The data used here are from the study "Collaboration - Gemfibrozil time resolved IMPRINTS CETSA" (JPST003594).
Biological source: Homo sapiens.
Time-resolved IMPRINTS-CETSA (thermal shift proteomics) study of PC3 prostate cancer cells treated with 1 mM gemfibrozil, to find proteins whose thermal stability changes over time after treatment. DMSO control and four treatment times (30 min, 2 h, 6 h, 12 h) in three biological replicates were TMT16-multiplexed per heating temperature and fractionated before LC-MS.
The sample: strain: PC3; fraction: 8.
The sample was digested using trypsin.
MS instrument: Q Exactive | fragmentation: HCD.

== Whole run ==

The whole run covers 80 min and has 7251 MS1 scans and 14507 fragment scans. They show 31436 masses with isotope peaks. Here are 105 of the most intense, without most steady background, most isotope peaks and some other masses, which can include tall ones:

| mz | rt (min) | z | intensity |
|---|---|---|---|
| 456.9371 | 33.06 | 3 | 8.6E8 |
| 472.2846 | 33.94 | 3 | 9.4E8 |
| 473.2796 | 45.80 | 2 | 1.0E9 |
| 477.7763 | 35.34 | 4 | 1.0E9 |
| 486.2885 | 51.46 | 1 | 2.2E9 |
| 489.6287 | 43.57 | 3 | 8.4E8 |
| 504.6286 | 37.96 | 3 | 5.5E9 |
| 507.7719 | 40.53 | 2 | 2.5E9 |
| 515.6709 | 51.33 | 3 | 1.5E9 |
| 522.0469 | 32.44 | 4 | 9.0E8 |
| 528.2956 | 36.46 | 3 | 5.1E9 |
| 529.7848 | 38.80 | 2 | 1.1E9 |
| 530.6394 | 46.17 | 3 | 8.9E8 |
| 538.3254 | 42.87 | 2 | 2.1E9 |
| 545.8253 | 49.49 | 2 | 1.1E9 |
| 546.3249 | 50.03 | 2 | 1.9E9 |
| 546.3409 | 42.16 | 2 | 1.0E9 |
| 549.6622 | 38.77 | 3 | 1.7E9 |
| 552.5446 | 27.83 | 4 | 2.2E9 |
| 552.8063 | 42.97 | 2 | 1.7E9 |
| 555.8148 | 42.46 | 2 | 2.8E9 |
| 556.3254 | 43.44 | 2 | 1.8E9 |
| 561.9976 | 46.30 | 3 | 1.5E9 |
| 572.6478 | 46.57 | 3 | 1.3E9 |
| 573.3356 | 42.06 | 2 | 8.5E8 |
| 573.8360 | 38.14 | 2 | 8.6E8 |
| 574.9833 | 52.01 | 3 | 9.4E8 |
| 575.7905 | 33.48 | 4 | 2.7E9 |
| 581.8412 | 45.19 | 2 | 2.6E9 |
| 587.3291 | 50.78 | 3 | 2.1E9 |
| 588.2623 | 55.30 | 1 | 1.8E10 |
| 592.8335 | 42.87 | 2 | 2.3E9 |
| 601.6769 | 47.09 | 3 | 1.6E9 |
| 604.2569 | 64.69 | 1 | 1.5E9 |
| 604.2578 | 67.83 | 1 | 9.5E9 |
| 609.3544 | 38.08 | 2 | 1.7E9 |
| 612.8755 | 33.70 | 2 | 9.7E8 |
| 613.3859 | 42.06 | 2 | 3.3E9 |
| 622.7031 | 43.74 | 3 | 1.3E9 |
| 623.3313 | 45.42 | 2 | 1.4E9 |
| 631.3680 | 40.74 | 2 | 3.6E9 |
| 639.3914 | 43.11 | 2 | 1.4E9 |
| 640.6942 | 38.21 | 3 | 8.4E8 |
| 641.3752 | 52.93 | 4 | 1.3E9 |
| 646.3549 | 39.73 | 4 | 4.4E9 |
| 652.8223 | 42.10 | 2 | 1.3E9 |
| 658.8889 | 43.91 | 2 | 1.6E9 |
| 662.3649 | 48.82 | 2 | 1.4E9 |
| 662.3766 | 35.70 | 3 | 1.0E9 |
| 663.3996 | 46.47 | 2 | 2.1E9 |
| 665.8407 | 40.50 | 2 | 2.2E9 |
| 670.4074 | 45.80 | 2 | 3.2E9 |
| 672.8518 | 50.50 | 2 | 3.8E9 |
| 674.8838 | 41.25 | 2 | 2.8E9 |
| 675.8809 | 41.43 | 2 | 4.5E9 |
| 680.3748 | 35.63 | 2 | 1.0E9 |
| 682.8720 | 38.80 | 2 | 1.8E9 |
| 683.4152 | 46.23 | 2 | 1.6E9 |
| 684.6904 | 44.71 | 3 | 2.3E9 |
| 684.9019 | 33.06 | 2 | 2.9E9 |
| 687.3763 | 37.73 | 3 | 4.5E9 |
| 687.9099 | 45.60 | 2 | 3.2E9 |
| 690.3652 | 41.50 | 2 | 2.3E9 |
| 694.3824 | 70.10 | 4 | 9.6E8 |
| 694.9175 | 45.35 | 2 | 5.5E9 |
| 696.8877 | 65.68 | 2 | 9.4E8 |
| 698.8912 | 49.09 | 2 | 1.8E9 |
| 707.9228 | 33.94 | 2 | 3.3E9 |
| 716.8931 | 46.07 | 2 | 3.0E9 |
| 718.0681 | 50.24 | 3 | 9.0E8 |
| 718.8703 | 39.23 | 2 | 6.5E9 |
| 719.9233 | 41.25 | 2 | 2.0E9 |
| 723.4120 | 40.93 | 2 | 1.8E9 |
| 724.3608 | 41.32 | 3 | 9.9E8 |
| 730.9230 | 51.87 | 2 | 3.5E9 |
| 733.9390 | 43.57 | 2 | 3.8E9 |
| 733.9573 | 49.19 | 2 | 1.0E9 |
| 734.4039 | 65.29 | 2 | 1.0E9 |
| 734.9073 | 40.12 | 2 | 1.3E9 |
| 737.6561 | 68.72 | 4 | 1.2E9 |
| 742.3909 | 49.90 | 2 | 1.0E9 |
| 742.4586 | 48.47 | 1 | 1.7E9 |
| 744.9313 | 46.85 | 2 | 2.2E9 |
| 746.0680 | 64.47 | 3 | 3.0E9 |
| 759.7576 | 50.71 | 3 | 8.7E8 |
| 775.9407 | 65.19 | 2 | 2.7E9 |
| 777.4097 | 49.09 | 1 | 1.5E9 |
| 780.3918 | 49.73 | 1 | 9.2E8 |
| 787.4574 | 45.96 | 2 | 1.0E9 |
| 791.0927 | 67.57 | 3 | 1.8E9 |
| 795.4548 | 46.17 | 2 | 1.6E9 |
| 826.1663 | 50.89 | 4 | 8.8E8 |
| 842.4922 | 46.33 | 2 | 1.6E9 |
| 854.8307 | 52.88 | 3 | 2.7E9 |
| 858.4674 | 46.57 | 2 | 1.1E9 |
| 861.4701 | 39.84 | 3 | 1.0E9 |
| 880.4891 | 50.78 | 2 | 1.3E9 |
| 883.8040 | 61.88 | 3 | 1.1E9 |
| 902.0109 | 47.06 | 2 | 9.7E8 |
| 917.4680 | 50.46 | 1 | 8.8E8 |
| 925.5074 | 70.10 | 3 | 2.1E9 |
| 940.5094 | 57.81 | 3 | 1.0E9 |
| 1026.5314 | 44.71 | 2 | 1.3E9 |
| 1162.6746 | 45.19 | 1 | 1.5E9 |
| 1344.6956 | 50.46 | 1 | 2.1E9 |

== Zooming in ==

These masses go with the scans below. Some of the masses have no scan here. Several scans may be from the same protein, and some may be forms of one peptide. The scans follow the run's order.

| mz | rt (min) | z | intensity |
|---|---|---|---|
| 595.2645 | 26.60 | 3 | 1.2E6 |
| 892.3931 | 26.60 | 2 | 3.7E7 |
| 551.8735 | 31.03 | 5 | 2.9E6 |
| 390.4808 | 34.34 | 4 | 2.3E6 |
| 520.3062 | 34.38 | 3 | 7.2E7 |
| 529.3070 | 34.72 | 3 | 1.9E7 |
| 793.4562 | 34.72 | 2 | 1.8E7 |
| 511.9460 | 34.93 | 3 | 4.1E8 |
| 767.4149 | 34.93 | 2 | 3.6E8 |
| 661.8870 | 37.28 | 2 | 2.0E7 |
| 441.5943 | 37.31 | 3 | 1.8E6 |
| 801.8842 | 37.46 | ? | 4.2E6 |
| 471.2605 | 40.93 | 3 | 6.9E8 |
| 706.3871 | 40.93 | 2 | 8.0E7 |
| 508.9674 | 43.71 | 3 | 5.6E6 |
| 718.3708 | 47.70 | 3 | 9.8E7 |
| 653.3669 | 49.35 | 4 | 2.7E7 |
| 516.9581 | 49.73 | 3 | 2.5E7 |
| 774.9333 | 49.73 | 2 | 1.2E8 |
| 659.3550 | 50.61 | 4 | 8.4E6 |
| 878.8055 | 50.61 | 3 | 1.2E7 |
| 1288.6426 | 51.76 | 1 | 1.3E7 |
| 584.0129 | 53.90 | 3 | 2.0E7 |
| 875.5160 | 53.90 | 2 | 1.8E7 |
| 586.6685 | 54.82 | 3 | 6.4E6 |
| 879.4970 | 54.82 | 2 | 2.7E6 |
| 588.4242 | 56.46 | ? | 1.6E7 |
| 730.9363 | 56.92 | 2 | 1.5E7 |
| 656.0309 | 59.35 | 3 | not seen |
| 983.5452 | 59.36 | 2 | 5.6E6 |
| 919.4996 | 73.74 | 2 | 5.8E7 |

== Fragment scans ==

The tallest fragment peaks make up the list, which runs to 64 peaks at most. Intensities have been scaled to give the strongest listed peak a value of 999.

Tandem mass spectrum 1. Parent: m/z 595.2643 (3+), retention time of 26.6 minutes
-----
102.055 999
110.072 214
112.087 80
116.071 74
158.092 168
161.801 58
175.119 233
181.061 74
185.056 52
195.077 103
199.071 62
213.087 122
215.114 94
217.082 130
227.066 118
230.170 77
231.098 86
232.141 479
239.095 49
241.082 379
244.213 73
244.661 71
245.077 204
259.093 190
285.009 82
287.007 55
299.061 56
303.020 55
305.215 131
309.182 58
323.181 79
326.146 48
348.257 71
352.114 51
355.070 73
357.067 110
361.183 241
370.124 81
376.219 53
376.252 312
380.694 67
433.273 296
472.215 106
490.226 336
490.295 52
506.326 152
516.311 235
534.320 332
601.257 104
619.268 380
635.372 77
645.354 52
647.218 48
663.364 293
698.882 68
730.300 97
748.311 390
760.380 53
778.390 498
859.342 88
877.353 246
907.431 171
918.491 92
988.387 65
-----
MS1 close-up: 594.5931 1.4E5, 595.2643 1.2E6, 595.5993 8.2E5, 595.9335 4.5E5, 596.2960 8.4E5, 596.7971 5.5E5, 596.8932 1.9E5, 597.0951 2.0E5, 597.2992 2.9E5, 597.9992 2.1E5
Peaks accounted for: 175.119 [y1 +R] | 232.141 [y2 +G] | 361.183 [y3 +E] | 490.226 [y4 +E] | 619.268 [y5 +E] | 748.311 [y6 +E] | 877.353 [y7 +E] | 376.252 [b1 +[+304.2071]-A] | 433.273 [b2 +G] | 534.320 [b3 +T] | 663.364 [b4 +E] | 778.390 [b5 +D] | 907.431 [b6 +E] | 158.092 [y1-NH3] | 215.114 [y2-NH3] | 472.215 [y4-H2O] | 601.257 [y5-H2O] | 730.300 [y6-H2O] | 859.342 [y7-H2O] | 988.387 [y8-H2O] | 516.311 [b3-H2O] | 645.354 [b4-H2O] | 760.380 [b5-H2O] | 348.257 [a1] | 506.326 [a3] | 635.372 [a4] | 213.087 [int. TE-H2O] | 217.082 [int. ED-CO] | 227.066 [int. ED-H2O] | 231.098 [int. TE] | 241.082 [int. EE-H2O] | 245.077 [int. ED] | 259.093 [int. EE] | 102.055 [immonium E] | 112.087 [immonium R-NH3] | 305.215 [cleaved tag]
Likeliest peptide: [+304.2071]-AGTEDEEEEEEGR
Assignment confidence: 99%

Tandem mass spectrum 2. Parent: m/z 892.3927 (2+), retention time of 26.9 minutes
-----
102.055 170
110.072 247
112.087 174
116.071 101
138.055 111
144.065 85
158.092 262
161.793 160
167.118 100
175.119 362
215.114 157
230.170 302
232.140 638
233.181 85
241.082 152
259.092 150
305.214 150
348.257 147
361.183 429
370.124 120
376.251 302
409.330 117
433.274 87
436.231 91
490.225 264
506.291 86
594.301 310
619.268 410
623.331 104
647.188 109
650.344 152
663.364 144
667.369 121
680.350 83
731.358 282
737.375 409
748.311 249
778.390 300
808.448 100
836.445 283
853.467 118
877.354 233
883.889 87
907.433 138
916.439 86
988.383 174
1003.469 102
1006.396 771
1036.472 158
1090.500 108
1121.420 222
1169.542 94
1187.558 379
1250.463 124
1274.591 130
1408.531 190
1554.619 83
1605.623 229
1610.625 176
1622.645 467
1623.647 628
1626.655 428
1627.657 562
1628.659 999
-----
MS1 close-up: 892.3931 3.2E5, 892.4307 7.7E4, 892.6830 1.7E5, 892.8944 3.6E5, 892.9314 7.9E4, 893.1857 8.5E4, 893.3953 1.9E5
Same neutral mass as scan 1, at another charge and at about the same time. Recurring here: that scan's b6, y1, y2, y3, y4, y5, y6 and y7.
Peaks accounted for: 175.119 [y1 +R] | 232.140 [y2 +G] | 361.183 [y3 +E] | 490.225 [y4 +E] | 619.268 [y5 +E] | 748.311 [y6 +E] | 877.354 [y7 +E] | 1006.396 [y8 +E] | 1121.420 [y9 +D] | 1250.463 [y10 +E] | 1408.531 [y12 +GT] | 376.251 [b1 +[+304.2071]-A] | 433.274 [b2 +G] | 663.364 [b4 +TE] | 778.390 [b5 +D] | 907.433 [b6 +E] | 1036.472 [b7 +E] | 158.092 [y1-NH3] | 215.114 [y2-NH3] | 988.383 [y8-H2O] | 348.257 [a1] | 102.055 [immonium E] | 112.087 [immonium R-NH3] | 305.214 [cleaved tag]
Likeliest peptide: [+304.2071]-AGTEDEEEEEEGR
Assignment confidence: 99%

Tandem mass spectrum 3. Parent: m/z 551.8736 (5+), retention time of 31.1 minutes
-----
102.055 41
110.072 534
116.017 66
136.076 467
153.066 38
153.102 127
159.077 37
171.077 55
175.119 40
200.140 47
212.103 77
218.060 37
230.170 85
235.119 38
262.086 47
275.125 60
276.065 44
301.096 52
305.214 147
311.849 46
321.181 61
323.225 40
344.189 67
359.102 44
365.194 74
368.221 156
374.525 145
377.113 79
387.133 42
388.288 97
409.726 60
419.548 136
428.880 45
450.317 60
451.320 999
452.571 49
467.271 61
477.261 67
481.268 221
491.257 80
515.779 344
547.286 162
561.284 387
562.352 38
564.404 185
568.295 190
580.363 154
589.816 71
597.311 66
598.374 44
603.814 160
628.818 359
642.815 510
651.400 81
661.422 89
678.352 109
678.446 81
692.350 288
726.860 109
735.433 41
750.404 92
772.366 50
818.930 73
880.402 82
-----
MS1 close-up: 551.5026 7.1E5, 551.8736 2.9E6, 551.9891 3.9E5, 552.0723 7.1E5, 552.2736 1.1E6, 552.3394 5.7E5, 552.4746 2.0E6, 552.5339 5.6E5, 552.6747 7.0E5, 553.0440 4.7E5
Peaks accounted for: 451.320 [y1 +K[+304.2071]] | 564.404 [y2 +L] | 678.446 [y3 +N] | 598.374 [b2 +[+304.2071]-HR] | 735.433 [b3 +H] | 368.221 [b3²⁺] | 481.268 [b5²⁺ +PE] | 321.181 [b5³⁺] | 561.284 [b6²⁺ +C[+57.0215]] | 374.525 [b6³⁺] | 642.815 [b7²⁺ +Y] | 428.880 [b7³⁺] | 692.350 [b8²⁺ +V] | 772.366 [b9²⁺ +C[+57.0215]] | 880.402 [b11²⁺ +TD] | 661.422 [y3-NH3] | 547.286 [y7-H2O²⁺] | 580.363 [b2-H2O] | 159.077 [int. GT] | 218.060 [int. C[+57.0215]G] | 235.119 [int. HP] | 262.086 [int. C[+57.0215]T] | 276.065 [int. DC[+57.0215]] | 359.102 [int. C[+57.0215]TD-H2O] | 377.113 [int. C[+57.0215]TD] | 387.133 [int. PEC[+57.0215]] | 102.055 [immonium E] | 110.072 [immonium H] | 136.076 [immonium Y] | 305.214 [cleaved tag]
Likeliest peptide: [+304.2071]-HRHPEC[+57.0215]YVC[+57.0215]TDC[+57.0215]GTNLK[+304.2071]
Assignment confidence: 99%

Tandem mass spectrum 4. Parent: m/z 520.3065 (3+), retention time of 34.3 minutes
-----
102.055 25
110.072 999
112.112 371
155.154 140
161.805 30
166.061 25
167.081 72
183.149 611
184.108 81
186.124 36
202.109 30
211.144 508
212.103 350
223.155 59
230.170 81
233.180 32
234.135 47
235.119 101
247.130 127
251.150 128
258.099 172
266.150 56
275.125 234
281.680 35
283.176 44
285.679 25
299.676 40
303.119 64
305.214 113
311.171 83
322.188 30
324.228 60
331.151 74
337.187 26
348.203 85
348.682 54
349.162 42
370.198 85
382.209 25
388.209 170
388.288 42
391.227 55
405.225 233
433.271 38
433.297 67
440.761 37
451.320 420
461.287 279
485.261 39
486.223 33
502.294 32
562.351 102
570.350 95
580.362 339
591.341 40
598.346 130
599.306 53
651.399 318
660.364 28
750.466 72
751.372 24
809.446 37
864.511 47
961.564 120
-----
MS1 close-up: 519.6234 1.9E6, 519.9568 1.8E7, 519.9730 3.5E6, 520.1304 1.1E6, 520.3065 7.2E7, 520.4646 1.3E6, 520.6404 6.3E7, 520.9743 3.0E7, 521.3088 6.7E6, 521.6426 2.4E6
Peaks accounted for: 451.320 [y1 +K[+304.2071]] | 580.362 [y2 +E] | 651.399 [y3 +A] | 750.466 [y4 +V] | 562.351 [y2-H2O] | 281.680 [y2-H2O²⁺] | 102.055 [immonium E] | 305.214 [cleaved tag]
Likeliest peptide: [+304.2071]-DEFLVAEK[+304.2071]
Assignment confidence: 90%

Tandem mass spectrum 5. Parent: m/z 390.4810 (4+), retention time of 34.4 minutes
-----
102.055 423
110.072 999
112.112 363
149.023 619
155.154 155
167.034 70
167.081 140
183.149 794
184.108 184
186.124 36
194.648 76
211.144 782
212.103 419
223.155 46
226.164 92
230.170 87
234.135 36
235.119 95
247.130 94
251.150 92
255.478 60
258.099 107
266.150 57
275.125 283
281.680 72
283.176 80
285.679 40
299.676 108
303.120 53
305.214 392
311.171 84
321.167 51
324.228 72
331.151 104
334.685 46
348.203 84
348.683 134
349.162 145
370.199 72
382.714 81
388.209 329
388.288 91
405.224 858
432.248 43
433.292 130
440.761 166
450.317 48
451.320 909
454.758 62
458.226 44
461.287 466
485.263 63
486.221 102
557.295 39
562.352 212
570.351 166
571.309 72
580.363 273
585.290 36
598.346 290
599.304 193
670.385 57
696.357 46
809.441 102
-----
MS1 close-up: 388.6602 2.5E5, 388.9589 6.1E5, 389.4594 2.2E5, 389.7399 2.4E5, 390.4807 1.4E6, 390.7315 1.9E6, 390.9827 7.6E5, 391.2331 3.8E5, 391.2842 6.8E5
Peaks accounted for: 451.320 [y1 +K[+304.2071]] | 226.164 [y1²⁺] | 580.363 [y2 +E] | 696.357 [b3 +[+304.2071]-DEF] | 809.441 [b4 +L] | 562.352 [y2-H2O] | 281.680 [y2-H2O²⁺] | 102.055 [immonium E] | 305.214 [cleaved tag]
Likeliest peptide: [+304.2071]-DEFLVAEK[+304.2071]
Assignment confidence: 90%

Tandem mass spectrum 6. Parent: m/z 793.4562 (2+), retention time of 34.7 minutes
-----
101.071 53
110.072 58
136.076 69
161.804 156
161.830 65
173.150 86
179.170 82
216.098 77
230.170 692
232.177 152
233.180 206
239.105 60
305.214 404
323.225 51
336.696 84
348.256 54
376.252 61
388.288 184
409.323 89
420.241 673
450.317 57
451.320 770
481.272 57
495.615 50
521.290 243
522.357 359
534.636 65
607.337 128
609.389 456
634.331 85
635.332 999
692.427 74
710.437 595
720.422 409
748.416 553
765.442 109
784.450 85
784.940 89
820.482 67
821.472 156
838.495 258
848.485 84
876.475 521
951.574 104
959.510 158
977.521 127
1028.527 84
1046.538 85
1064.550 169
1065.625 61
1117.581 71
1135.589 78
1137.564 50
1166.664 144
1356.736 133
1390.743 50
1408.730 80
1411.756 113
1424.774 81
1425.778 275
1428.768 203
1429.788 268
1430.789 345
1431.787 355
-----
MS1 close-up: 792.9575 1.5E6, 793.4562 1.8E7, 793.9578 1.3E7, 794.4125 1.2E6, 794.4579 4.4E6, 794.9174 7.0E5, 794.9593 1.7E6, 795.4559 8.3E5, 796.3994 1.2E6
Peaks accounted for: 451.320 [y1 +K[+304.2071]] | 522.357 [y2 +A] | 609.389 [y3 +S] | 710.437 [y4 +T] | 838.495 [y5 +Q] | 951.574 [y6 +I] | 1065.625 [y7 +N] | 1166.664 [y8 +T] | 420.241 [b1 +[+304.2071]-D] | 521.290 [b2 +T] | 635.332 [b3 +N] | 748.416 [b4 +I] | 876.475 [b5 +Q] | 977.521 [b6 +T] | 1064.550 [b7 +S] | 1135.589 [b8 +A] | 692.427 [y4-H2O] | 820.482 [y5-H2O] | 821.472 [y5-NH3] | 959.510 [b6-H2O] | 1046.538 [b7-H2O] | 1117.581 [b8-H2O] | 607.337 [a3] | 720.422 [a4] | 848.485 [a5] | 784.450 [parent-H2O²⁺] | 784.940 [parent-NH3²⁺] | 216.098 [int. TN] | 101.071 [immonium Q] | 305.214 [cleaved tag]
Likeliest peptide: [+304.2071]-DTNIQTSAK[+304.2071]
Assignment confidence: 99%

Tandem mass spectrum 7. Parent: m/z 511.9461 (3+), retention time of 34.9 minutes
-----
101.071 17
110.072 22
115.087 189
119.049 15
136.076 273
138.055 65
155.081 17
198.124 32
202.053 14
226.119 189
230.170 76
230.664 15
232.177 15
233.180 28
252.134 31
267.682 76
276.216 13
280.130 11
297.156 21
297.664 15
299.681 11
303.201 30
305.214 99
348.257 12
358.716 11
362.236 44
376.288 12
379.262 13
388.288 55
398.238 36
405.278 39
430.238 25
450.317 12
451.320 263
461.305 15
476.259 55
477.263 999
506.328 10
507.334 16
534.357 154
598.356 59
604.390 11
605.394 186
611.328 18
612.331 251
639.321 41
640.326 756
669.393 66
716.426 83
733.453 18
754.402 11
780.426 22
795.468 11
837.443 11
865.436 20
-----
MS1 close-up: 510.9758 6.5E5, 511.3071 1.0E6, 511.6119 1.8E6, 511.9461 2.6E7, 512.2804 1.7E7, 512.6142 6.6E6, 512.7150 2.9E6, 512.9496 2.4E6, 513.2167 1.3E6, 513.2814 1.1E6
Peaks accounted for: 451.320 [y1 +K[+304.2071]] | 598.356 [y2 +M[+15.9949]] | 299.681 [y2²⁺] | 669.393 [y3 +A] | 362.236 [b1 +[+304.2071]-G] | 477.263 [b2 +D] | 640.326 [b3 +Y] | 865.436 [b5 +PQ] | 534.357 [y2-CH4SO] | 267.682 [y2-CH4SO²⁺] | 605.394 [y3-CH4SO] | 733.453 [y4-CH4SO] | 780.426 [y4-NH3] | 612.331 [a3] | 837.443 [a5] | 198.124 [int. PQ-CO] | 226.119 [int. PQ] | 297.156 [int. PQA] | 101.071 [immonium Q] | 136.076 [immonium Y] | 305.214 [cleaved tag]
Likeliest peptide: [+304.2071]-GDYPQAM[+15.9949]K[+304.2071]
Assignment confidence: 99%

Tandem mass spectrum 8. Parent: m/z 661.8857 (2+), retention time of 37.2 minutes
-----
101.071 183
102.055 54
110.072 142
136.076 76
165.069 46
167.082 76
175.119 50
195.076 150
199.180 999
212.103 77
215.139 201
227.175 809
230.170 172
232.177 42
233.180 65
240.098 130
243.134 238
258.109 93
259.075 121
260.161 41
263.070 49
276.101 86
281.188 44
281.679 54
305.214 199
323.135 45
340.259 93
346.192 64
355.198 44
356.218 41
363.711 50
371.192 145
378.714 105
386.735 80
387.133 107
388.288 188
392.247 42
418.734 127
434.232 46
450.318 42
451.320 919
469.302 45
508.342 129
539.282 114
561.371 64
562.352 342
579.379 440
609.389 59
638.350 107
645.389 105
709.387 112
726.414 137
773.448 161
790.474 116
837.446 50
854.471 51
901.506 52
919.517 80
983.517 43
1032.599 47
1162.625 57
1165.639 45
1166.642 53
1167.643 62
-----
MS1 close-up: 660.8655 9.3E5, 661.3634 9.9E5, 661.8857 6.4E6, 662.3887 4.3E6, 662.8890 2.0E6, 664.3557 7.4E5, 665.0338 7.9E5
Peaks accounted for: 451.320 [y1 +K[+304.2071]] | 579.379 [y2 +Q] | 726.414 [y3 +M[+15.9949]] | 854.471 [y4 +Q] | 983.517 [y5 +E] | 227.175 [b2 +LI] | 340.259 [b3 +L] | 469.302 [b4 +E] | 561.371 [y2-H2O] | 562.352 [y2-NH3] | 709.387 [y3-NH3] | 790.474 [y4-CH4SO] | 837.446 [y4-NH3] | 919.517 [y5-CH4SO] | 1032.599 [y6-CH4SO] | 199.180 [a2] | 215.139 [int. LE-CO] | 240.098 [int. EQ-H2O] | 243.134 [int. LE] | 258.109 [int. EQ] | 276.101 [int. QM[+15.9949]] | 356.218 [int. ILE] | 371.192 [int. LEQ] | 101.071 [immonium Q] | 102.055 [immonium E] | 305.214 [cleaved tag]
Likeliest peptide: LILEQM[+15.9949]QK[+304.2071]
Assignment confidence: 99%

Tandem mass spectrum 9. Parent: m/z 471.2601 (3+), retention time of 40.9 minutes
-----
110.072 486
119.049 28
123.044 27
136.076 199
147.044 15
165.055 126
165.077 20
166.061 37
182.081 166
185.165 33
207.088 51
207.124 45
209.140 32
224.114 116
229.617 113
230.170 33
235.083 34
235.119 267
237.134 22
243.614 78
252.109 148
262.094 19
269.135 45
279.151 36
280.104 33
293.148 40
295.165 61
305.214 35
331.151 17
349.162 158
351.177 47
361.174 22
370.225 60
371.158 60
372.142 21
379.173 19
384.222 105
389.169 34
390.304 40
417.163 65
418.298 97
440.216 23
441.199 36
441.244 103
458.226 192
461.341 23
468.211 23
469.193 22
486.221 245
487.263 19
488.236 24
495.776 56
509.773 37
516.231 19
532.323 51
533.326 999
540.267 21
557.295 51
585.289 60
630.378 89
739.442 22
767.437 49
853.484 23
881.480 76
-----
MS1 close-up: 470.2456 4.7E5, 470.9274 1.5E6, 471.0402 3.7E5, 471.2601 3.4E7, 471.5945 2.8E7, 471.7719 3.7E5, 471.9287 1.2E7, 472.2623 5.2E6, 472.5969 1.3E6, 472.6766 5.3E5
Peaks accounted for: 182.081 [y1 +Y] | 295.165 [y2 +L] | 418.298 [b1 +[+304.2071]-L] | 533.326 [b2 +D] | 630.378 [b3 +P] | 767.437 [b4 +H] | 384.222 [b4²⁺] | 881.480 [b5 +N] | 441.244 [b5²⁺] | 509.773 [b6²⁺ +H] | 390.304 [a1] | 739.442 [a4] | 853.484 [a5] | 207.124 [int. PH-CO] | 209.140 [int. HV-CO] | 224.114 [int. HN-CO] | 235.119 [int. PH] | 237.134 [int. HV] | 252.109 [int. HN] | 349.162 [int. PHN] | 351.177 [int. NHV] | 389.169 [int. HNH] | 486.221 [int. PHNH] | 488.236 [int. HNHV] | 585.289 [int. PHNHV] | 110.072 [immonium H] | 136.076 [immonium Y] | 305.214 [cleaved tag]
Likeliest peptide: [+304.2071]-LDPHNHVLY
Assignment confidence: 99%

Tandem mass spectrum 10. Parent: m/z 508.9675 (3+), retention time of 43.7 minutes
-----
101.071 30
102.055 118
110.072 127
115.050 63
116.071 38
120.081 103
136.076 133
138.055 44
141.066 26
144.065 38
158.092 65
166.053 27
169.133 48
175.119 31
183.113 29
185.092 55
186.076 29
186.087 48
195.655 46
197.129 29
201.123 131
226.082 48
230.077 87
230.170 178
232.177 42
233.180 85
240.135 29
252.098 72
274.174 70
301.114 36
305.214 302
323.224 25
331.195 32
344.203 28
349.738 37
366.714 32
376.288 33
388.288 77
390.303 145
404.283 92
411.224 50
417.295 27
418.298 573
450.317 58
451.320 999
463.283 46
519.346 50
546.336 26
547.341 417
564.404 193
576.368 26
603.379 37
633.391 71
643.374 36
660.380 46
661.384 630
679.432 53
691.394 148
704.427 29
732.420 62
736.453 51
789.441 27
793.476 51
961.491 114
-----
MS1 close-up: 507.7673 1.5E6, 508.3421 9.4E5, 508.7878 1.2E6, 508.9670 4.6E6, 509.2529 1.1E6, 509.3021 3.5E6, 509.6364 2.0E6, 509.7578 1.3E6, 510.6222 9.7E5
Peaks accounted for: 451.320 [y1 +K[+304.2071]] | 564.404 [y2 +L] | 679.432 [y3 +D] | 736.453 [y4 +G] | 793.476 [y5 +G] | 418.298 [b1 +[+304.2071]-L] | 547.341 [b2 +E] | 661.384 [b3 +N] | 732.420 [b4 +A] | 789.441 [b5 +G] | 961.491 [b7 +GD] | 643.374 [b3-H2O] | 390.303 [a1] | 519.346 [a2] | 633.391 [a3] | 704.427 [a4] | 115.050 [int. GG] | 158.092 [int. NA-CO] | 186.087 [int. NA] | 230.077 [int. GGD] | 301.114 [int. AGGD] | 102.055 [immonium E] | 305.214 [cleaved tag]
Likeliest peptide: [+304.2071]-LENAGGDLK[+304.2071]
Assignment confidence: 99%

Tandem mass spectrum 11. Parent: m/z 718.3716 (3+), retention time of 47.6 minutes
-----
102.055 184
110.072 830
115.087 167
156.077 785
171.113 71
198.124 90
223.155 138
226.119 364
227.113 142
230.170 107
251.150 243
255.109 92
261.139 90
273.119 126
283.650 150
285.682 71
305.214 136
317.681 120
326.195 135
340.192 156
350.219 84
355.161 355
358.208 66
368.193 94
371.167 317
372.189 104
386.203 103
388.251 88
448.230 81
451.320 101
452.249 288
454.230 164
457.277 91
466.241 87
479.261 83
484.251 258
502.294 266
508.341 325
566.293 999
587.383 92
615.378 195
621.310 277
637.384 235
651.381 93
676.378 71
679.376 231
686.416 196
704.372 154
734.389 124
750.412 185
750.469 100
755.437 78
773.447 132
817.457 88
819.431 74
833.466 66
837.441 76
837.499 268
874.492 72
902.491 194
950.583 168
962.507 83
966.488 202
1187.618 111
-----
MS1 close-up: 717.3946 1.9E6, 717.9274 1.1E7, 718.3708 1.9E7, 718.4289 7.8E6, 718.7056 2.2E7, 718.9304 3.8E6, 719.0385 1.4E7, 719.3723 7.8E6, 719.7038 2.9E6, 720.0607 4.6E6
Peaks accounted for: 156.077 [y1 +H] | 227.113 [y2 +A] | 371.167 [y4 +GS] | 484.251 [y5 +I] | 621.310 [y6 +H] | 734.389 [y7 +L] | 833.466 [y8 +V] | 962.507 [y9 +E] | 1187.618 [y11 +PQ] | 452.249 [b1 +[+304.2071]-M[+15.9949]] | 566.293 [b2 +N] | 679.376 [b3 +L] | 750.412 [b4 +A] | 837.441 [b5 +S] | 966.488 [b6 +E] | 466.241 [y5-H2O] | 502.294 [b2-CH4SO] | 615.378 [b3-CH4SO] | 686.416 [b4-CH4SO] | 773.447 [b5-CH4SO] | 819.431 [b5-H2O] | 902.491 [b6-CH4SO] | 651.381 [a3] | 171.113 [int. IG] | 198.124 [int. PQ-CO] | 223.155 [int. LH-CO] | 226.119 [int. PQ] | 251.150 [int. LH] | 350.219 [int. VLH] | 355.161 [int. EPQ] | 386.203 [int. NLAS] | 454.230 [int. PQEV] | 479.261 [int. EVLH] | 704.372 [int. PQEVLH] | 102.055 [immonium E] | 110.072 [immonium H] | 305.214 [cleaved tag]
Likeliest peptide: [+304.2071]-M[+15.9949]NLASEPQEVLHIGSAH
Assignment confidence: 99%

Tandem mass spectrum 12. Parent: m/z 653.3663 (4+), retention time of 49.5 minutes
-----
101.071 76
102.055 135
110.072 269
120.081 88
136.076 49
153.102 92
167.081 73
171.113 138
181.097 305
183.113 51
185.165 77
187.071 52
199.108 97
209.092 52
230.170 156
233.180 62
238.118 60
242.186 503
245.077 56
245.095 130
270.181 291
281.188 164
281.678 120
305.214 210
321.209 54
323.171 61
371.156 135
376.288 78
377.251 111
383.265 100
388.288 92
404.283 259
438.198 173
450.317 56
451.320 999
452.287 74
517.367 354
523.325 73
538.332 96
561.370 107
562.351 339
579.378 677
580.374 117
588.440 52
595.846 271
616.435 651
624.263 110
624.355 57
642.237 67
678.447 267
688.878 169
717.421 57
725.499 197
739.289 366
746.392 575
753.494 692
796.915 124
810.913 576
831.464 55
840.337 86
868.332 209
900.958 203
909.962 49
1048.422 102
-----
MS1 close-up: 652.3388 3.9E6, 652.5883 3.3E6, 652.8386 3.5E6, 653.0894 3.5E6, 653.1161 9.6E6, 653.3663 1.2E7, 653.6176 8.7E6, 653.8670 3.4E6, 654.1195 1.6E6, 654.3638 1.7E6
Peaks accounted for: 451.320 [y1 +K[+304.2071]] | 579.378 [y2 +Q] | 678.447 [y3 +V] | 404.283 [b1 +[+304.2071]-V] | 517.367 [b2 +L] | 616.435 [b3 +V] | 753.494 [b4 +H] | 377.251 [b4²⁺] | 538.332 [b7²⁺ +PPQ] | 595.846 [b8²⁺ +D] | 624.355 [b9²⁺ +G] | 688.878 [b10²⁺ +E] | 746.392 [b11²⁺ +D] | 810.913 [b12²⁺ +E] | 909.962 [b14²⁺ +PT] | 561.370 [y2-H2O] | 562.351 [y2-NH3] | 281.678 [y2-NH3²⁺] | 900.958 [b14-H2O²⁺] | 376.288 [a1] | 588.440 [a3] | 725.499 [a4] | 171.113 [int. PT-CO] | 181.097 [int. PT-H2O] | 187.071 [int. GE] | 199.108 [int. PT] | 245.077 [int. ED] | 323.171 [int. PPQ] | 438.198 [int. PPQD] | 624.263 [int. PPQDGE] | 642.237 [int. PQDGED] | 101.071 [immonium Q] | 102.055 [immonium E] | 110.072 [immonium H] | 305.214 [cleaved tag]
Likeliest peptide: [+304.2071]-VLVHPPQDGEDEPTLVQK[+304.2071] via the M+1 peak
Assignment confidence: 99%

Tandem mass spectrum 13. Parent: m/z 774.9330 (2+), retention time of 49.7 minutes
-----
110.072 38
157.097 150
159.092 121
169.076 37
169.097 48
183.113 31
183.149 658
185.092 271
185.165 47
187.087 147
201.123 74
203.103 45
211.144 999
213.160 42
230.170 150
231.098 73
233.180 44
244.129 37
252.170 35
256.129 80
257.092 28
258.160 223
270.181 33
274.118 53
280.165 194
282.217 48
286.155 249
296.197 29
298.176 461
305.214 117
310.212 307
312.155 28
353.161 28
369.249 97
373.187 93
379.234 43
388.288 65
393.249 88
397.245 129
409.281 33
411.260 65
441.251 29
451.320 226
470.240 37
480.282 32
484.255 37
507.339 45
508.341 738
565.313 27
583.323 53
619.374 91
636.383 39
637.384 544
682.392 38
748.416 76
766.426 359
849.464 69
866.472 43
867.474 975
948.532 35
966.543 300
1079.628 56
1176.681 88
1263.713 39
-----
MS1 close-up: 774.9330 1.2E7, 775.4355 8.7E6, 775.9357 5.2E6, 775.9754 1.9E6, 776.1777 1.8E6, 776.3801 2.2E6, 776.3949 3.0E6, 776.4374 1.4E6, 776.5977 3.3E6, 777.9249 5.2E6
Peaks accounted for: 451.320 [y1 +K[+304.2071]] | 508.341 [y2 +G] | 637.384 [y3 +E] | 766.426 [y4 +E] | 867.474 [y5 +T] | 966.543 [y6 +V] | 1079.628 [y7 +L] | 1176.681 [y8 +P] | 1263.713 [y9 +S] | 286.155 [b2 +VW] | 373.187 [b3 +S] | 470.240 [b4 +P] | 583.323 [b5 +L] | 682.392 [b6 +V] | 619.374 [y3-H2O] | 748.416 [y4-H2O] | 849.464 [y5-H2O] | 948.532 [y6-H2O] | 565.313 [b5-H2O] | 258.160 [a2] | 157.097 [int. SP-CO] | 183.113 [int. VT-H2O] | 183.149 [int. PL-CO] | 185.092 [int. SP] | 185.165 [int. LV-CO] | 201.123 [int. VT] | 203.103 [int. TE-CO] | 211.144 [int. PL] | 213.160 [int. LV] | 231.098 [int. TE] | 274.118 [int. WS] | 280.165 [int. SPL-H2O] | 298.176 [int. SPL] | 310.212 [int. PLV] | 397.245 [int. SPLV] | 411.260 [int. PLVT] | 484.255 [int. WSPL] | 159.092 [immonium W] | 305.214 [cleaved tag]
Likeliest peptide: VWSPLVTEEGK[+304.2071]
Assignment confidence: 99%

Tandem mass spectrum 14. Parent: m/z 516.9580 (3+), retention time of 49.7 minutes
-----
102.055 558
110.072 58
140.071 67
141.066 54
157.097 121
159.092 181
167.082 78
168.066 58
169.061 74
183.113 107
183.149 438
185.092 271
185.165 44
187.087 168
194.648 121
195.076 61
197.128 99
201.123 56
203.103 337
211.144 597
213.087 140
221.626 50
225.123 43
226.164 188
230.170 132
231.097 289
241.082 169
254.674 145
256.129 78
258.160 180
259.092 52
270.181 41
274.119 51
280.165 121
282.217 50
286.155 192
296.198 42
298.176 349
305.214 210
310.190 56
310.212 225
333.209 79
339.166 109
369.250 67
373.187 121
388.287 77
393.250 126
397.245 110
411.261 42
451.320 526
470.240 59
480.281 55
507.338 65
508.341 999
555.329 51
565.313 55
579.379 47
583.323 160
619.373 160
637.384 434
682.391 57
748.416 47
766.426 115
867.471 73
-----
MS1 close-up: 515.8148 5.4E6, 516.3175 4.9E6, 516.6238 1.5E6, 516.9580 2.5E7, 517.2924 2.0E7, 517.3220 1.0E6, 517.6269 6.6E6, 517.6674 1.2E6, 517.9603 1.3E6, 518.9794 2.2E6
Same neutral mass as scan 13, at another charge and at about the same time. The peaks in common include that scan's b4, b5, b6, y1, y2, y3, y4 and y5.
Peaks accounted for: 451.320 [y1 +K[+304.2071]] | 226.164 [y1²⁺] | 508.341 [y2 +G] | 254.674 [y2²⁺] | 637.384 [y3 +E] | 766.426 [y4 +E] | 867.471 [y5 +T] | 286.155 [b2 +VW] | 373.187 [b3 +S] | 470.240 [b4 +P] | 583.323 [b5 +L] | 682.391 [b6 +V] | 619.373 [y3-H2O] | 310.190 [y3-H2O²⁺] | 748.416 [y4-H2O] | 565.313 [b5-H2O] | 258.160 [a2] | 555.329 [a5] | 280.165 [int. SPL-H2O] | 298.176 [int. SPL] | 310.212 [int. PLV] | 397.245 [int. SPLV] | 411.261 [int. PLVT] | 102.055 [immonium E] | 159.092 [immonium W] | 305.214 [cleaved tag]
Likeliest peptide: VWSPLVTEEGK[+304.2071]
Assignment confidence: 99%

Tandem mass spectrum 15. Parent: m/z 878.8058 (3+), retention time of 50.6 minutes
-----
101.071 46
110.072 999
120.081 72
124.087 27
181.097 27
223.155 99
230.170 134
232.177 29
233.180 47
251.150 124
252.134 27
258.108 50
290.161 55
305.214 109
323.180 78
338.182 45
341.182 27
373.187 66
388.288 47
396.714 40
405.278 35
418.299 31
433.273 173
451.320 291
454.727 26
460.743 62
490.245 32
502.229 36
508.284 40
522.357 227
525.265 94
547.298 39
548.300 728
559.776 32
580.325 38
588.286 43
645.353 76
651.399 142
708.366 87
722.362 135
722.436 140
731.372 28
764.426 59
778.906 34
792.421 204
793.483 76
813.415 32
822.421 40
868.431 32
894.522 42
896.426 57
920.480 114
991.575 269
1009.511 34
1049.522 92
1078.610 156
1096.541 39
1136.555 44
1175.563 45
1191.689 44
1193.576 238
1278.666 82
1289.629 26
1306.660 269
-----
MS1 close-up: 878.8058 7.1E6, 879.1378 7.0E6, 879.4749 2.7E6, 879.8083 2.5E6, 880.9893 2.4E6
Peaks accounted for: 451.320 [y1 +K[+304.2071]] | 522.357 [y2 +A] | 651.399 [y3 +E] | 722.436 [y4 +A] | 894.522 [y6 +TA] | 991.575 [y7 +P] | 1078.610 [y8 +S] | 1191.689 [y9 +L] | 433.273 [b1 +[+304.2071]-Q] | 548.300 [b2 +D] | 645.353 [b3 +P] | 792.421 [b4 +F] | 920.480 [b5 +Q] | 1049.522 [b6 +E] | 1136.555 [b7 +S] | 1193.576 [b8 +G] | 1306.660 [b9 +L] | 722.362 [b10²⁺ +H] | 778.906 [b11²⁺ +L] | 822.421 [b12²⁺ +S] | 1175.563 [b8-H2O] | 1289.629 [b9-NH3] | 813.415 [b12-H2O²⁺] | 405.278 [a1] | 764.426 [a4] | 1278.666 [a9] | 223.155 [int. LH-CO] | 251.150 [int. LH] | 258.108 [int. QE] | 338.182 [int. HLS] | 341.182 [int. PTAA] | 373.187 [int. PFQ] | 502.229 [int. PFQE] | 101.071 [immonium Q] | 110.072 [immonium H] | 120.081 [immonium F] | 305.214 [cleaved tag]
Likeliest peptide: [+304.2071]-QDPFQESGLHLSPTAAEAK[+304.2071]
Assignment confidence: 99%

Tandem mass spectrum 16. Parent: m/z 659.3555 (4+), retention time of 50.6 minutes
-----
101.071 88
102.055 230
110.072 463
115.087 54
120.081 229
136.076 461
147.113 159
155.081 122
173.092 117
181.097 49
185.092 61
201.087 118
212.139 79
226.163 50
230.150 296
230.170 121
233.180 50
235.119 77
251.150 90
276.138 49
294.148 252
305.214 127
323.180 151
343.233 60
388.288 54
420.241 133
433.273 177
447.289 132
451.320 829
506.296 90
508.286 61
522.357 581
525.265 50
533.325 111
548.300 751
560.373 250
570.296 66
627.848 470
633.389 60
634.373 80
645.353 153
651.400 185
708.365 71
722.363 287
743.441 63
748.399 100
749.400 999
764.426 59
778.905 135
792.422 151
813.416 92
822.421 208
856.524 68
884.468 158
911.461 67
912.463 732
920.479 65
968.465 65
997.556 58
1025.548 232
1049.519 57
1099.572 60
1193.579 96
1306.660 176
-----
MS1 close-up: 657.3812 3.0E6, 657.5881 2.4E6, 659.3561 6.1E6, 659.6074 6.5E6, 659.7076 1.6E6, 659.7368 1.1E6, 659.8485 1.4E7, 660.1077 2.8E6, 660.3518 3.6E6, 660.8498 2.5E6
The same neutral mass as scan 15, at another charge and at about the same time. Shared peaks include scan 15's b8, b9, b10²⁺, b11²⁺, b12²⁺, y1, y2 and y3.
Peaks accounted for: 451.320 [y1 +K[+304.2071]] | 226.163 [y1²⁺] | 522.357 [y2 +A] | 651.400 [y3 +E] | 433.273 [b1 +[+304.2071]-Q] | 548.300 [b2 +D] | 645.353 [b3 +P] | 792.422 [b4 +F] | 920.479 [b5 +Q] | 1049.519 [b6 +E] | 1193.579 [b8 +SG] | 1306.660 [b9 +L] | 722.363 [b10²⁺ +H] | 778.905 [b11²⁺ +L] | 822.421 [b12²⁺ +S] | 633.389 [y3-H2O] | 634.373 [y3-NH3] | 813.416 [b12-H2O²⁺] | 912.463 [b14-H2O²⁺] | 764.426 [a4] | 155.081 [int. TA-H2O] | 173.092 [int. TA] | 185.092 [int. SP] | 201.087 [int. AE] | 251.150 [int. LH] | 101.071 [immonium Q] | 102.055 [immonium E] | 110.072 [immonium H] | 120.081 [immonium F] | 305.214 [cleaved tag]
Likeliest peptide: [+304.2071]-QDPFQESGLHLSPTAAEAK[+304.2071]
Assignment confidence: 99%

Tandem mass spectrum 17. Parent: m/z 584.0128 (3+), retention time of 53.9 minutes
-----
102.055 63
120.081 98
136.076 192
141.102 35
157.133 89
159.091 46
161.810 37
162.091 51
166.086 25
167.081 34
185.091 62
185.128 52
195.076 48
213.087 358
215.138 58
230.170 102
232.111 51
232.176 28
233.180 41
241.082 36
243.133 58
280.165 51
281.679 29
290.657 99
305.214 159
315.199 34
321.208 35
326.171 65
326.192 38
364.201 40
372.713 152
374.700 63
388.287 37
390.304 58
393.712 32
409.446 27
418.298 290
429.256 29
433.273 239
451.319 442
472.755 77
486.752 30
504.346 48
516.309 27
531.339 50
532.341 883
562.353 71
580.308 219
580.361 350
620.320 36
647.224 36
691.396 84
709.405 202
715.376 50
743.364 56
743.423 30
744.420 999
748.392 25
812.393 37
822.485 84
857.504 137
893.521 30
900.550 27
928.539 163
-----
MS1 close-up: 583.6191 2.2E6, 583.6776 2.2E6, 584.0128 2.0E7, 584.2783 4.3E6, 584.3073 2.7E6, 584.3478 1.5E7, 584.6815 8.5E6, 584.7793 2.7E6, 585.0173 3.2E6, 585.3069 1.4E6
Peaks accounted for: 451.319 [y1 +K[+304.2071]] | 580.361 [y2 +E] | 709.405 [y3 +E] | 822.485 [y4 +L] | 893.521 [y5 +A] | 418.298 [b1 +[+304.2071]-I] | 532.341 [b2 +N] | 744.420 [b4 +PD] | 857.504 [b5 +L] | 928.539 [b6 +A] | 562.353 [y2-H2O] | 281.679 [y2-H2O²⁺] | 691.396 [y3-H2O] | 390.304 [a1] | 504.346 [a2] | 900.550 [a6] | 157.133 [int. LA-CO] | 185.091 [int. PD-CO] | 185.128 [int. LA] | 213.087 [int. PD] | 215.138 [int. LE-CO] | 243.133 [int. LE] | 326.171 [int. PDL] | 102.055 [immonium E] | 305.214 [cleaved tag]
Likeliest peptide: [+304.2071]-INPDLALEEK[+304.2071]
Assignment confidence: 99%

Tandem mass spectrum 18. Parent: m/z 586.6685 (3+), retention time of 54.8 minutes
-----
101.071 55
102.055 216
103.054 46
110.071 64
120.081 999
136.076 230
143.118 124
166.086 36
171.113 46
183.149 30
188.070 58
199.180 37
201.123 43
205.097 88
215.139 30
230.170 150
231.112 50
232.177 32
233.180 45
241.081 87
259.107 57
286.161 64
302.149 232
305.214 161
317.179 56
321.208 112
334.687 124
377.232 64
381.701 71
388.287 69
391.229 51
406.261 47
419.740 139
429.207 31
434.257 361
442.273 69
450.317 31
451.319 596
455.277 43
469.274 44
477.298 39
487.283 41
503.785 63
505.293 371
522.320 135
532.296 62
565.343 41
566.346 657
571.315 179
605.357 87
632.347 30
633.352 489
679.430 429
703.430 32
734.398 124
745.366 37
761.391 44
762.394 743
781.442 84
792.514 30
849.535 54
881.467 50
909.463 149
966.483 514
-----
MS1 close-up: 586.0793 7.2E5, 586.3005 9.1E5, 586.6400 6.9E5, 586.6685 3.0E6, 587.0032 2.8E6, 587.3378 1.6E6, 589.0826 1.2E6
Peaks accounted for: 451.319 [y1 +K[+304.2071]] | 566.346 [y2 +D] | 679.430 [y3 +L] | 792.514 [y4 +I] | 849.535 [y5 +G] | 434.257 [b1 +[+304.2071]-E] | 505.293 [b2 +A] | 633.352 [b3 +Q] | 762.394 [b4 +E] | 909.463 [b5 +F] | 966.483 [b6 +G] | 487.283 [b2-H2O] | 745.366 [b4-NH3] | 406.261 [a1] | 477.298 [a2] | 605.357 [a3] | 734.398 [a4] | 881.467 [a5] | 143.118 [int. GI-CO] | 171.113 [int. GI] | 205.097 [int. FG] | 101.071 [immonium Q] | 102.055 [immonium E] | 120.081 [immonium F] | 305.214 [cleaved tag]
Likeliest peptide: [+304.2071]-EAQEFGILDK[+304.2071]
Assignment confidence: 99%

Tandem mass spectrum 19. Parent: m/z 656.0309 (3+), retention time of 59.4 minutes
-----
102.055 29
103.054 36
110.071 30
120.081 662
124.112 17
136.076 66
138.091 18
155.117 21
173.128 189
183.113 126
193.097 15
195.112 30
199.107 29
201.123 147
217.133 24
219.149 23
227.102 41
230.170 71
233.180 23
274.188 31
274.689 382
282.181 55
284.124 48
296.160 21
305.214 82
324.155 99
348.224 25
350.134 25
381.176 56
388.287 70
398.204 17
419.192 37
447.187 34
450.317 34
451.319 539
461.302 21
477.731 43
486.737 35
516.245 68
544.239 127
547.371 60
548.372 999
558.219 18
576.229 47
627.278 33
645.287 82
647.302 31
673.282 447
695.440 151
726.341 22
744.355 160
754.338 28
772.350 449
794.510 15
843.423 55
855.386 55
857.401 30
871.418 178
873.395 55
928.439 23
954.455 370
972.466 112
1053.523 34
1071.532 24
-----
Peaks accounted for: 451.319 [y1 +K[+304.2071]] | 548.372 [y2 +P] | 274.689 [y2²⁺] | 695.440 [y3 +F] | 348.224 [y3²⁺] | 794.510 [y4 +V] | 201.123 [b2 +VT] | 744.355 [b7] | 873.395 [b8 +E] | 972.466 [b9 +V] | 1071.532 [b10 +V] | 183.113 [b2-H2O] | 726.341 [b7-H2O] | 855.386 [b8-H2O] | 954.455 [b9-H2O] | 1053.523 [b10-H2O] | 173.128 [a2] | 195.112 [int. PP] | 199.107 [int. TP] | 227.102 [int. PE] | 284.124 [int. PEG] | 296.160 [int. TPP] | 324.155 [int. PPE] | 350.134 [int. EGY] | 381.176 [int. PPEG] | 447.187 [int. PEGY] | 544.239 [int. PPEGY] | 576.229 [int. PEGYE] | 673.282 [int. PPEGYE] | 102.055 [immonium E] | 120.081 [immonium F] | 136.076 [immonium Y] | 305.214 [cleaved tag]
Likeliest peptide: VTPPEGYEVVTVFPK[+304.2071]
Assignment confidence: 99%

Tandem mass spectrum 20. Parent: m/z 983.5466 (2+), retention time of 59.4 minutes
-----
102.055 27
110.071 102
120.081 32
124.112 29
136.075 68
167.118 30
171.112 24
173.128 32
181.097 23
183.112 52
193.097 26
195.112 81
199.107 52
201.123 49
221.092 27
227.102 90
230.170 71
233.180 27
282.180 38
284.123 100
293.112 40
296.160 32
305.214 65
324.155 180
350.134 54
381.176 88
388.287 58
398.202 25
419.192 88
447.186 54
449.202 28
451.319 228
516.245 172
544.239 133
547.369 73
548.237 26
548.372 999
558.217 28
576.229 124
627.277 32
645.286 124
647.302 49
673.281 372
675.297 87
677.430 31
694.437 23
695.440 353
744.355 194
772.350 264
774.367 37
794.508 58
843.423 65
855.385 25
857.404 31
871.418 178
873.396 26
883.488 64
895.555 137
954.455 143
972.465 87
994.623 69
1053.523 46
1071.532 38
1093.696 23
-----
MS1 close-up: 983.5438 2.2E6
Same neutral mass as scan 19, at another charge and at about the same time. The peaks in common include scan 19's b7, b8, b9, b10, y1, y2, y3 and y4.
Peaks accounted for: 451.319 [y1 +K[+304.2071]] | 548.372 [y2 +P] | 695.440 [y3 +F] | 794.508 [y4 +V] | 895.555 [y5 +T] | 994.623 [y6 +V] | 1093.696 [y7 +V] | 883.488 [y13²⁺] | 201.123 [b2 +VT] | 744.355 [b7] | 873.396 [b8 +E] | 972.465 [b9 +V] | 1071.532 [b10 +V] | 677.430 [y3-H2O] | 183.112 [b2-H2O] | 855.385 [b8-H2O] | 954.455 [b9-H2O] | 1053.523 [b10-H2O] | 173.128 [a2] | 167.118 [int. PP-CO] | 171.112 [int. TP-CO] | 181.097 [int. TP-H2O] | 193.097 [int. GY-CO] | 195.112 [int. PP] | 199.107 [int. TP] | 221.092 [int. GY] | 227.102 [int. PE] | 284.123 [int. PEG] | 293.112 [int. YE] | 296.160 [int. TPP] | 324.155 [int. PPE] | 350.134 [int. EGY] | 381.176 [int. PPEG] | 447.186 [int. PEGY] | 449.202 [int. GYEV] | 544.239 [int. PPEGY] | 576.229 [int. PEGYE] | 673.281 [int. PPEGYE] | 675.297 [int. PEGYEV] | 102.055 [immonium E] | 120.081 [immonium F] | 136.075 [immonium Y] | 305.214 [cleaved tag]
Likeliest peptide: VTPPEGYEVVTVFPK[+304.2071]
Assignment confidence: 99%

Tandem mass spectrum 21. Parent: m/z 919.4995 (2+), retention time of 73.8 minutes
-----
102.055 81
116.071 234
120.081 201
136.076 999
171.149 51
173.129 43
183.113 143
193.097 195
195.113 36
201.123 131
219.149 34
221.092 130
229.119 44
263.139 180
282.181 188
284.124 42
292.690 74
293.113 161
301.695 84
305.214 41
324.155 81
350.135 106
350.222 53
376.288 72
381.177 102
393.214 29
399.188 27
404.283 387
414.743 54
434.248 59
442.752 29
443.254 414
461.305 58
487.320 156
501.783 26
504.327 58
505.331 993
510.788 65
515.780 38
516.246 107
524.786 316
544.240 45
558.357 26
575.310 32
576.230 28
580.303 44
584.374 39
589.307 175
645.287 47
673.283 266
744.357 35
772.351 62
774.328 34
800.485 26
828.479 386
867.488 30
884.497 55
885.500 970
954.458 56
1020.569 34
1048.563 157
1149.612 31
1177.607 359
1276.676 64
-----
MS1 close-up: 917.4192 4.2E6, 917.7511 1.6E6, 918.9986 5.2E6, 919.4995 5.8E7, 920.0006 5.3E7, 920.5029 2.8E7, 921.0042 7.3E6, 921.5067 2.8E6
Peaks accounted for: 116.071 [y1 +P] | 263.139 [y2 +F] | 404.283 [b1 +[+304.2071]-V] | 505.331 [b2 +T] | 828.479 [b5 +PPE] | 885.500 [b6 +G] | 1048.563 [b7 +Y] | 1177.607 [b8 +E] | 1276.676 [b9 +V] | 487.320 [b2-H2O] | 584.374 [b3-H2O] | 867.488 [b6-H2O] | 376.288 [a1] | 800.485 [a5] | 1020.569 [a7] | 1149.612 [a8] | 173.129 [int. VT-CO] | 183.113 [int. VT-H2O] | 193.097 [int. GY-CO] | 195.113 [int. PP] | 201.123 [int. VT] | 221.092 [int. GY] | 229.119 [int. EV] | 284.124 [int. PEG] | 293.113 [int. YE] | 324.155 [int. PPE] | 350.135 [int. EGY] | 381.177 [int. PPEG] | 544.240 [int. PPEGY] | 576.230 [int. PEGYE] | 673.283 [int. PPEGYE] | 102.055 [immonium E] | 120.081 [immonium F] | 136.076 [immonium Y] | 305.214 [cleaved tag]
Likeliest peptide: [+304.2071]-VTPPEGYEVVTVFP
Assignment confidence: 99%

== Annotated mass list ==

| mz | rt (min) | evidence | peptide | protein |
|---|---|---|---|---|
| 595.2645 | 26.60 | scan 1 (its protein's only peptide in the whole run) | [+304.2071]-AGTEDEEEEEEGR | PSMG1 (rests on one peptide) |
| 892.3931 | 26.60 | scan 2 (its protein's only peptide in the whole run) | [+304.2071]-AGTEDEEEEEEGR | PSMG1 (rests on one peptide) |
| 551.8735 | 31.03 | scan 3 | [+304.2071]-HRHPEC[+57.0215]YVC[+57.0215]TDC[+57.0215]GTNLK[+304.2071] | PDLIM1 |
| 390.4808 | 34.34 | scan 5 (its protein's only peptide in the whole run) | [+304.2071]-DEFLVAEK[+304.2071] | TUBGCP3 (rests on one peptide) |
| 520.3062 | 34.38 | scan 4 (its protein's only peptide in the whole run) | [+304.2071]-DEFLVAEK[+304.2071] | TUBGCP3 (rests on one peptide) |
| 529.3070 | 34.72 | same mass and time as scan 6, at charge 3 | [+304.2071]-DTNIQTSAK[+304.2071] | FKBP3 |
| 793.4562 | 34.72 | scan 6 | [+304.2071]-DTNIQTSAK[+304.2071] | FKBP3 |
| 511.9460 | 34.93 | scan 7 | [+304.2071]-GDYPQAM[+15.9949]K[+304.2071] | STIP1 |
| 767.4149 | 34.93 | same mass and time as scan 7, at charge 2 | [+304.2071]-GDYPQAM[+15.9949]K[+304.2071] | STIP1 |
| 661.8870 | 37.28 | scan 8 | LILEQM[+15.9949]QK[+304.2071] | STIP1 |
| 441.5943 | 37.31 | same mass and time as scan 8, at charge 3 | LILEQM[+15.9949]QK[+304.2071] | STIP1 |
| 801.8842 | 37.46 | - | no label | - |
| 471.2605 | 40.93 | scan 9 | [+304.2071]-LDPHNHVLY | STIP1 |
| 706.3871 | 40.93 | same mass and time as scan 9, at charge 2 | [+304.2071]-LDPHNHVLY | STIP1 |
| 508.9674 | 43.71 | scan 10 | [+304.2071]-LENAGGDLK[+304.2071] | GMPS |
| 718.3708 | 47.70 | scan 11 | [+304.2071]-M[+15.9949]NLASEPQEVLHIGSAH | PDLIM1 |
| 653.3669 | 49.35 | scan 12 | [+304.2071]-VLVHPPQDGEDEPTLVQK[+304.2071] via the M+1 peak | CLPP |
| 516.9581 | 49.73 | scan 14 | VWSPLVTEEGK[+304.2071] | PDLIM1 |
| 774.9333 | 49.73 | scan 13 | VWSPLVTEEGK[+304.2071] | PDLIM1 |
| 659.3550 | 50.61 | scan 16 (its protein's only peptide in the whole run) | [+304.2071]-QDPFQESGLHLSPTAAEAK[+304.2071] | NHERF2 (rests on one peptide) |
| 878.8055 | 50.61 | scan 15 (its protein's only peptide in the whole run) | [+304.2071]-QDPFQESGLHLSPTAAEAK[+304.2071] | NHERF2 (rests on one peptide) |
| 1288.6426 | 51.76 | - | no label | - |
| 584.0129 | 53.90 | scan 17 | [+304.2071]-INPDLALEEK[+304.2071] | STIP1 |
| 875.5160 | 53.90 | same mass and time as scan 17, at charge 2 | [+304.2071]-INPDLALEEK[+304.2071] | STIP1 |
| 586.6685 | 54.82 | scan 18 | [+304.2071]-EAQEFGILDK[+304.2071] | CLPP |
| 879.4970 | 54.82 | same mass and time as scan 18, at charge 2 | [+304.2071]-EAQEFGILDK[+304.2071] | CLPP |
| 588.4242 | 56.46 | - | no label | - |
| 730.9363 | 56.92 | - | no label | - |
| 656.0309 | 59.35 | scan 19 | VTPPEGYEVVTVFPK[+304.2071] | PDLIM1 |
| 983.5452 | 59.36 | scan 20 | VTPPEGYEVVTVFPK[+304.2071] | PDLIM1 |
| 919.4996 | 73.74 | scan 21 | [+304.2071]-VTPPEGYEVVTVFP | PDLIM1 |

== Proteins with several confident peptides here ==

- Scans 3, 11, 13, 14, 19, 20 and 21: 5 peptides of PDZ and LIM domain protein 1 (PDLIM1, O00151). These scans cover residues 88-98, 104-120, 278-294 and 315-329 of its 329 residues.
- Scans 7, 8, 9 and 17: 4 peptides of Stress-induced-phosphoprotein 1 (STIP1, P31948). These scans cover residues 33-41, 355-364, 374-381 and 506-513 of its 543 residues.
- Scans 12 and 18: 2 peptides of ATP-dependent Clp protease proteolytic subunit, mitochondrial (CLPP, Q16740). These scans cover residues 234-261 of its 277 residues.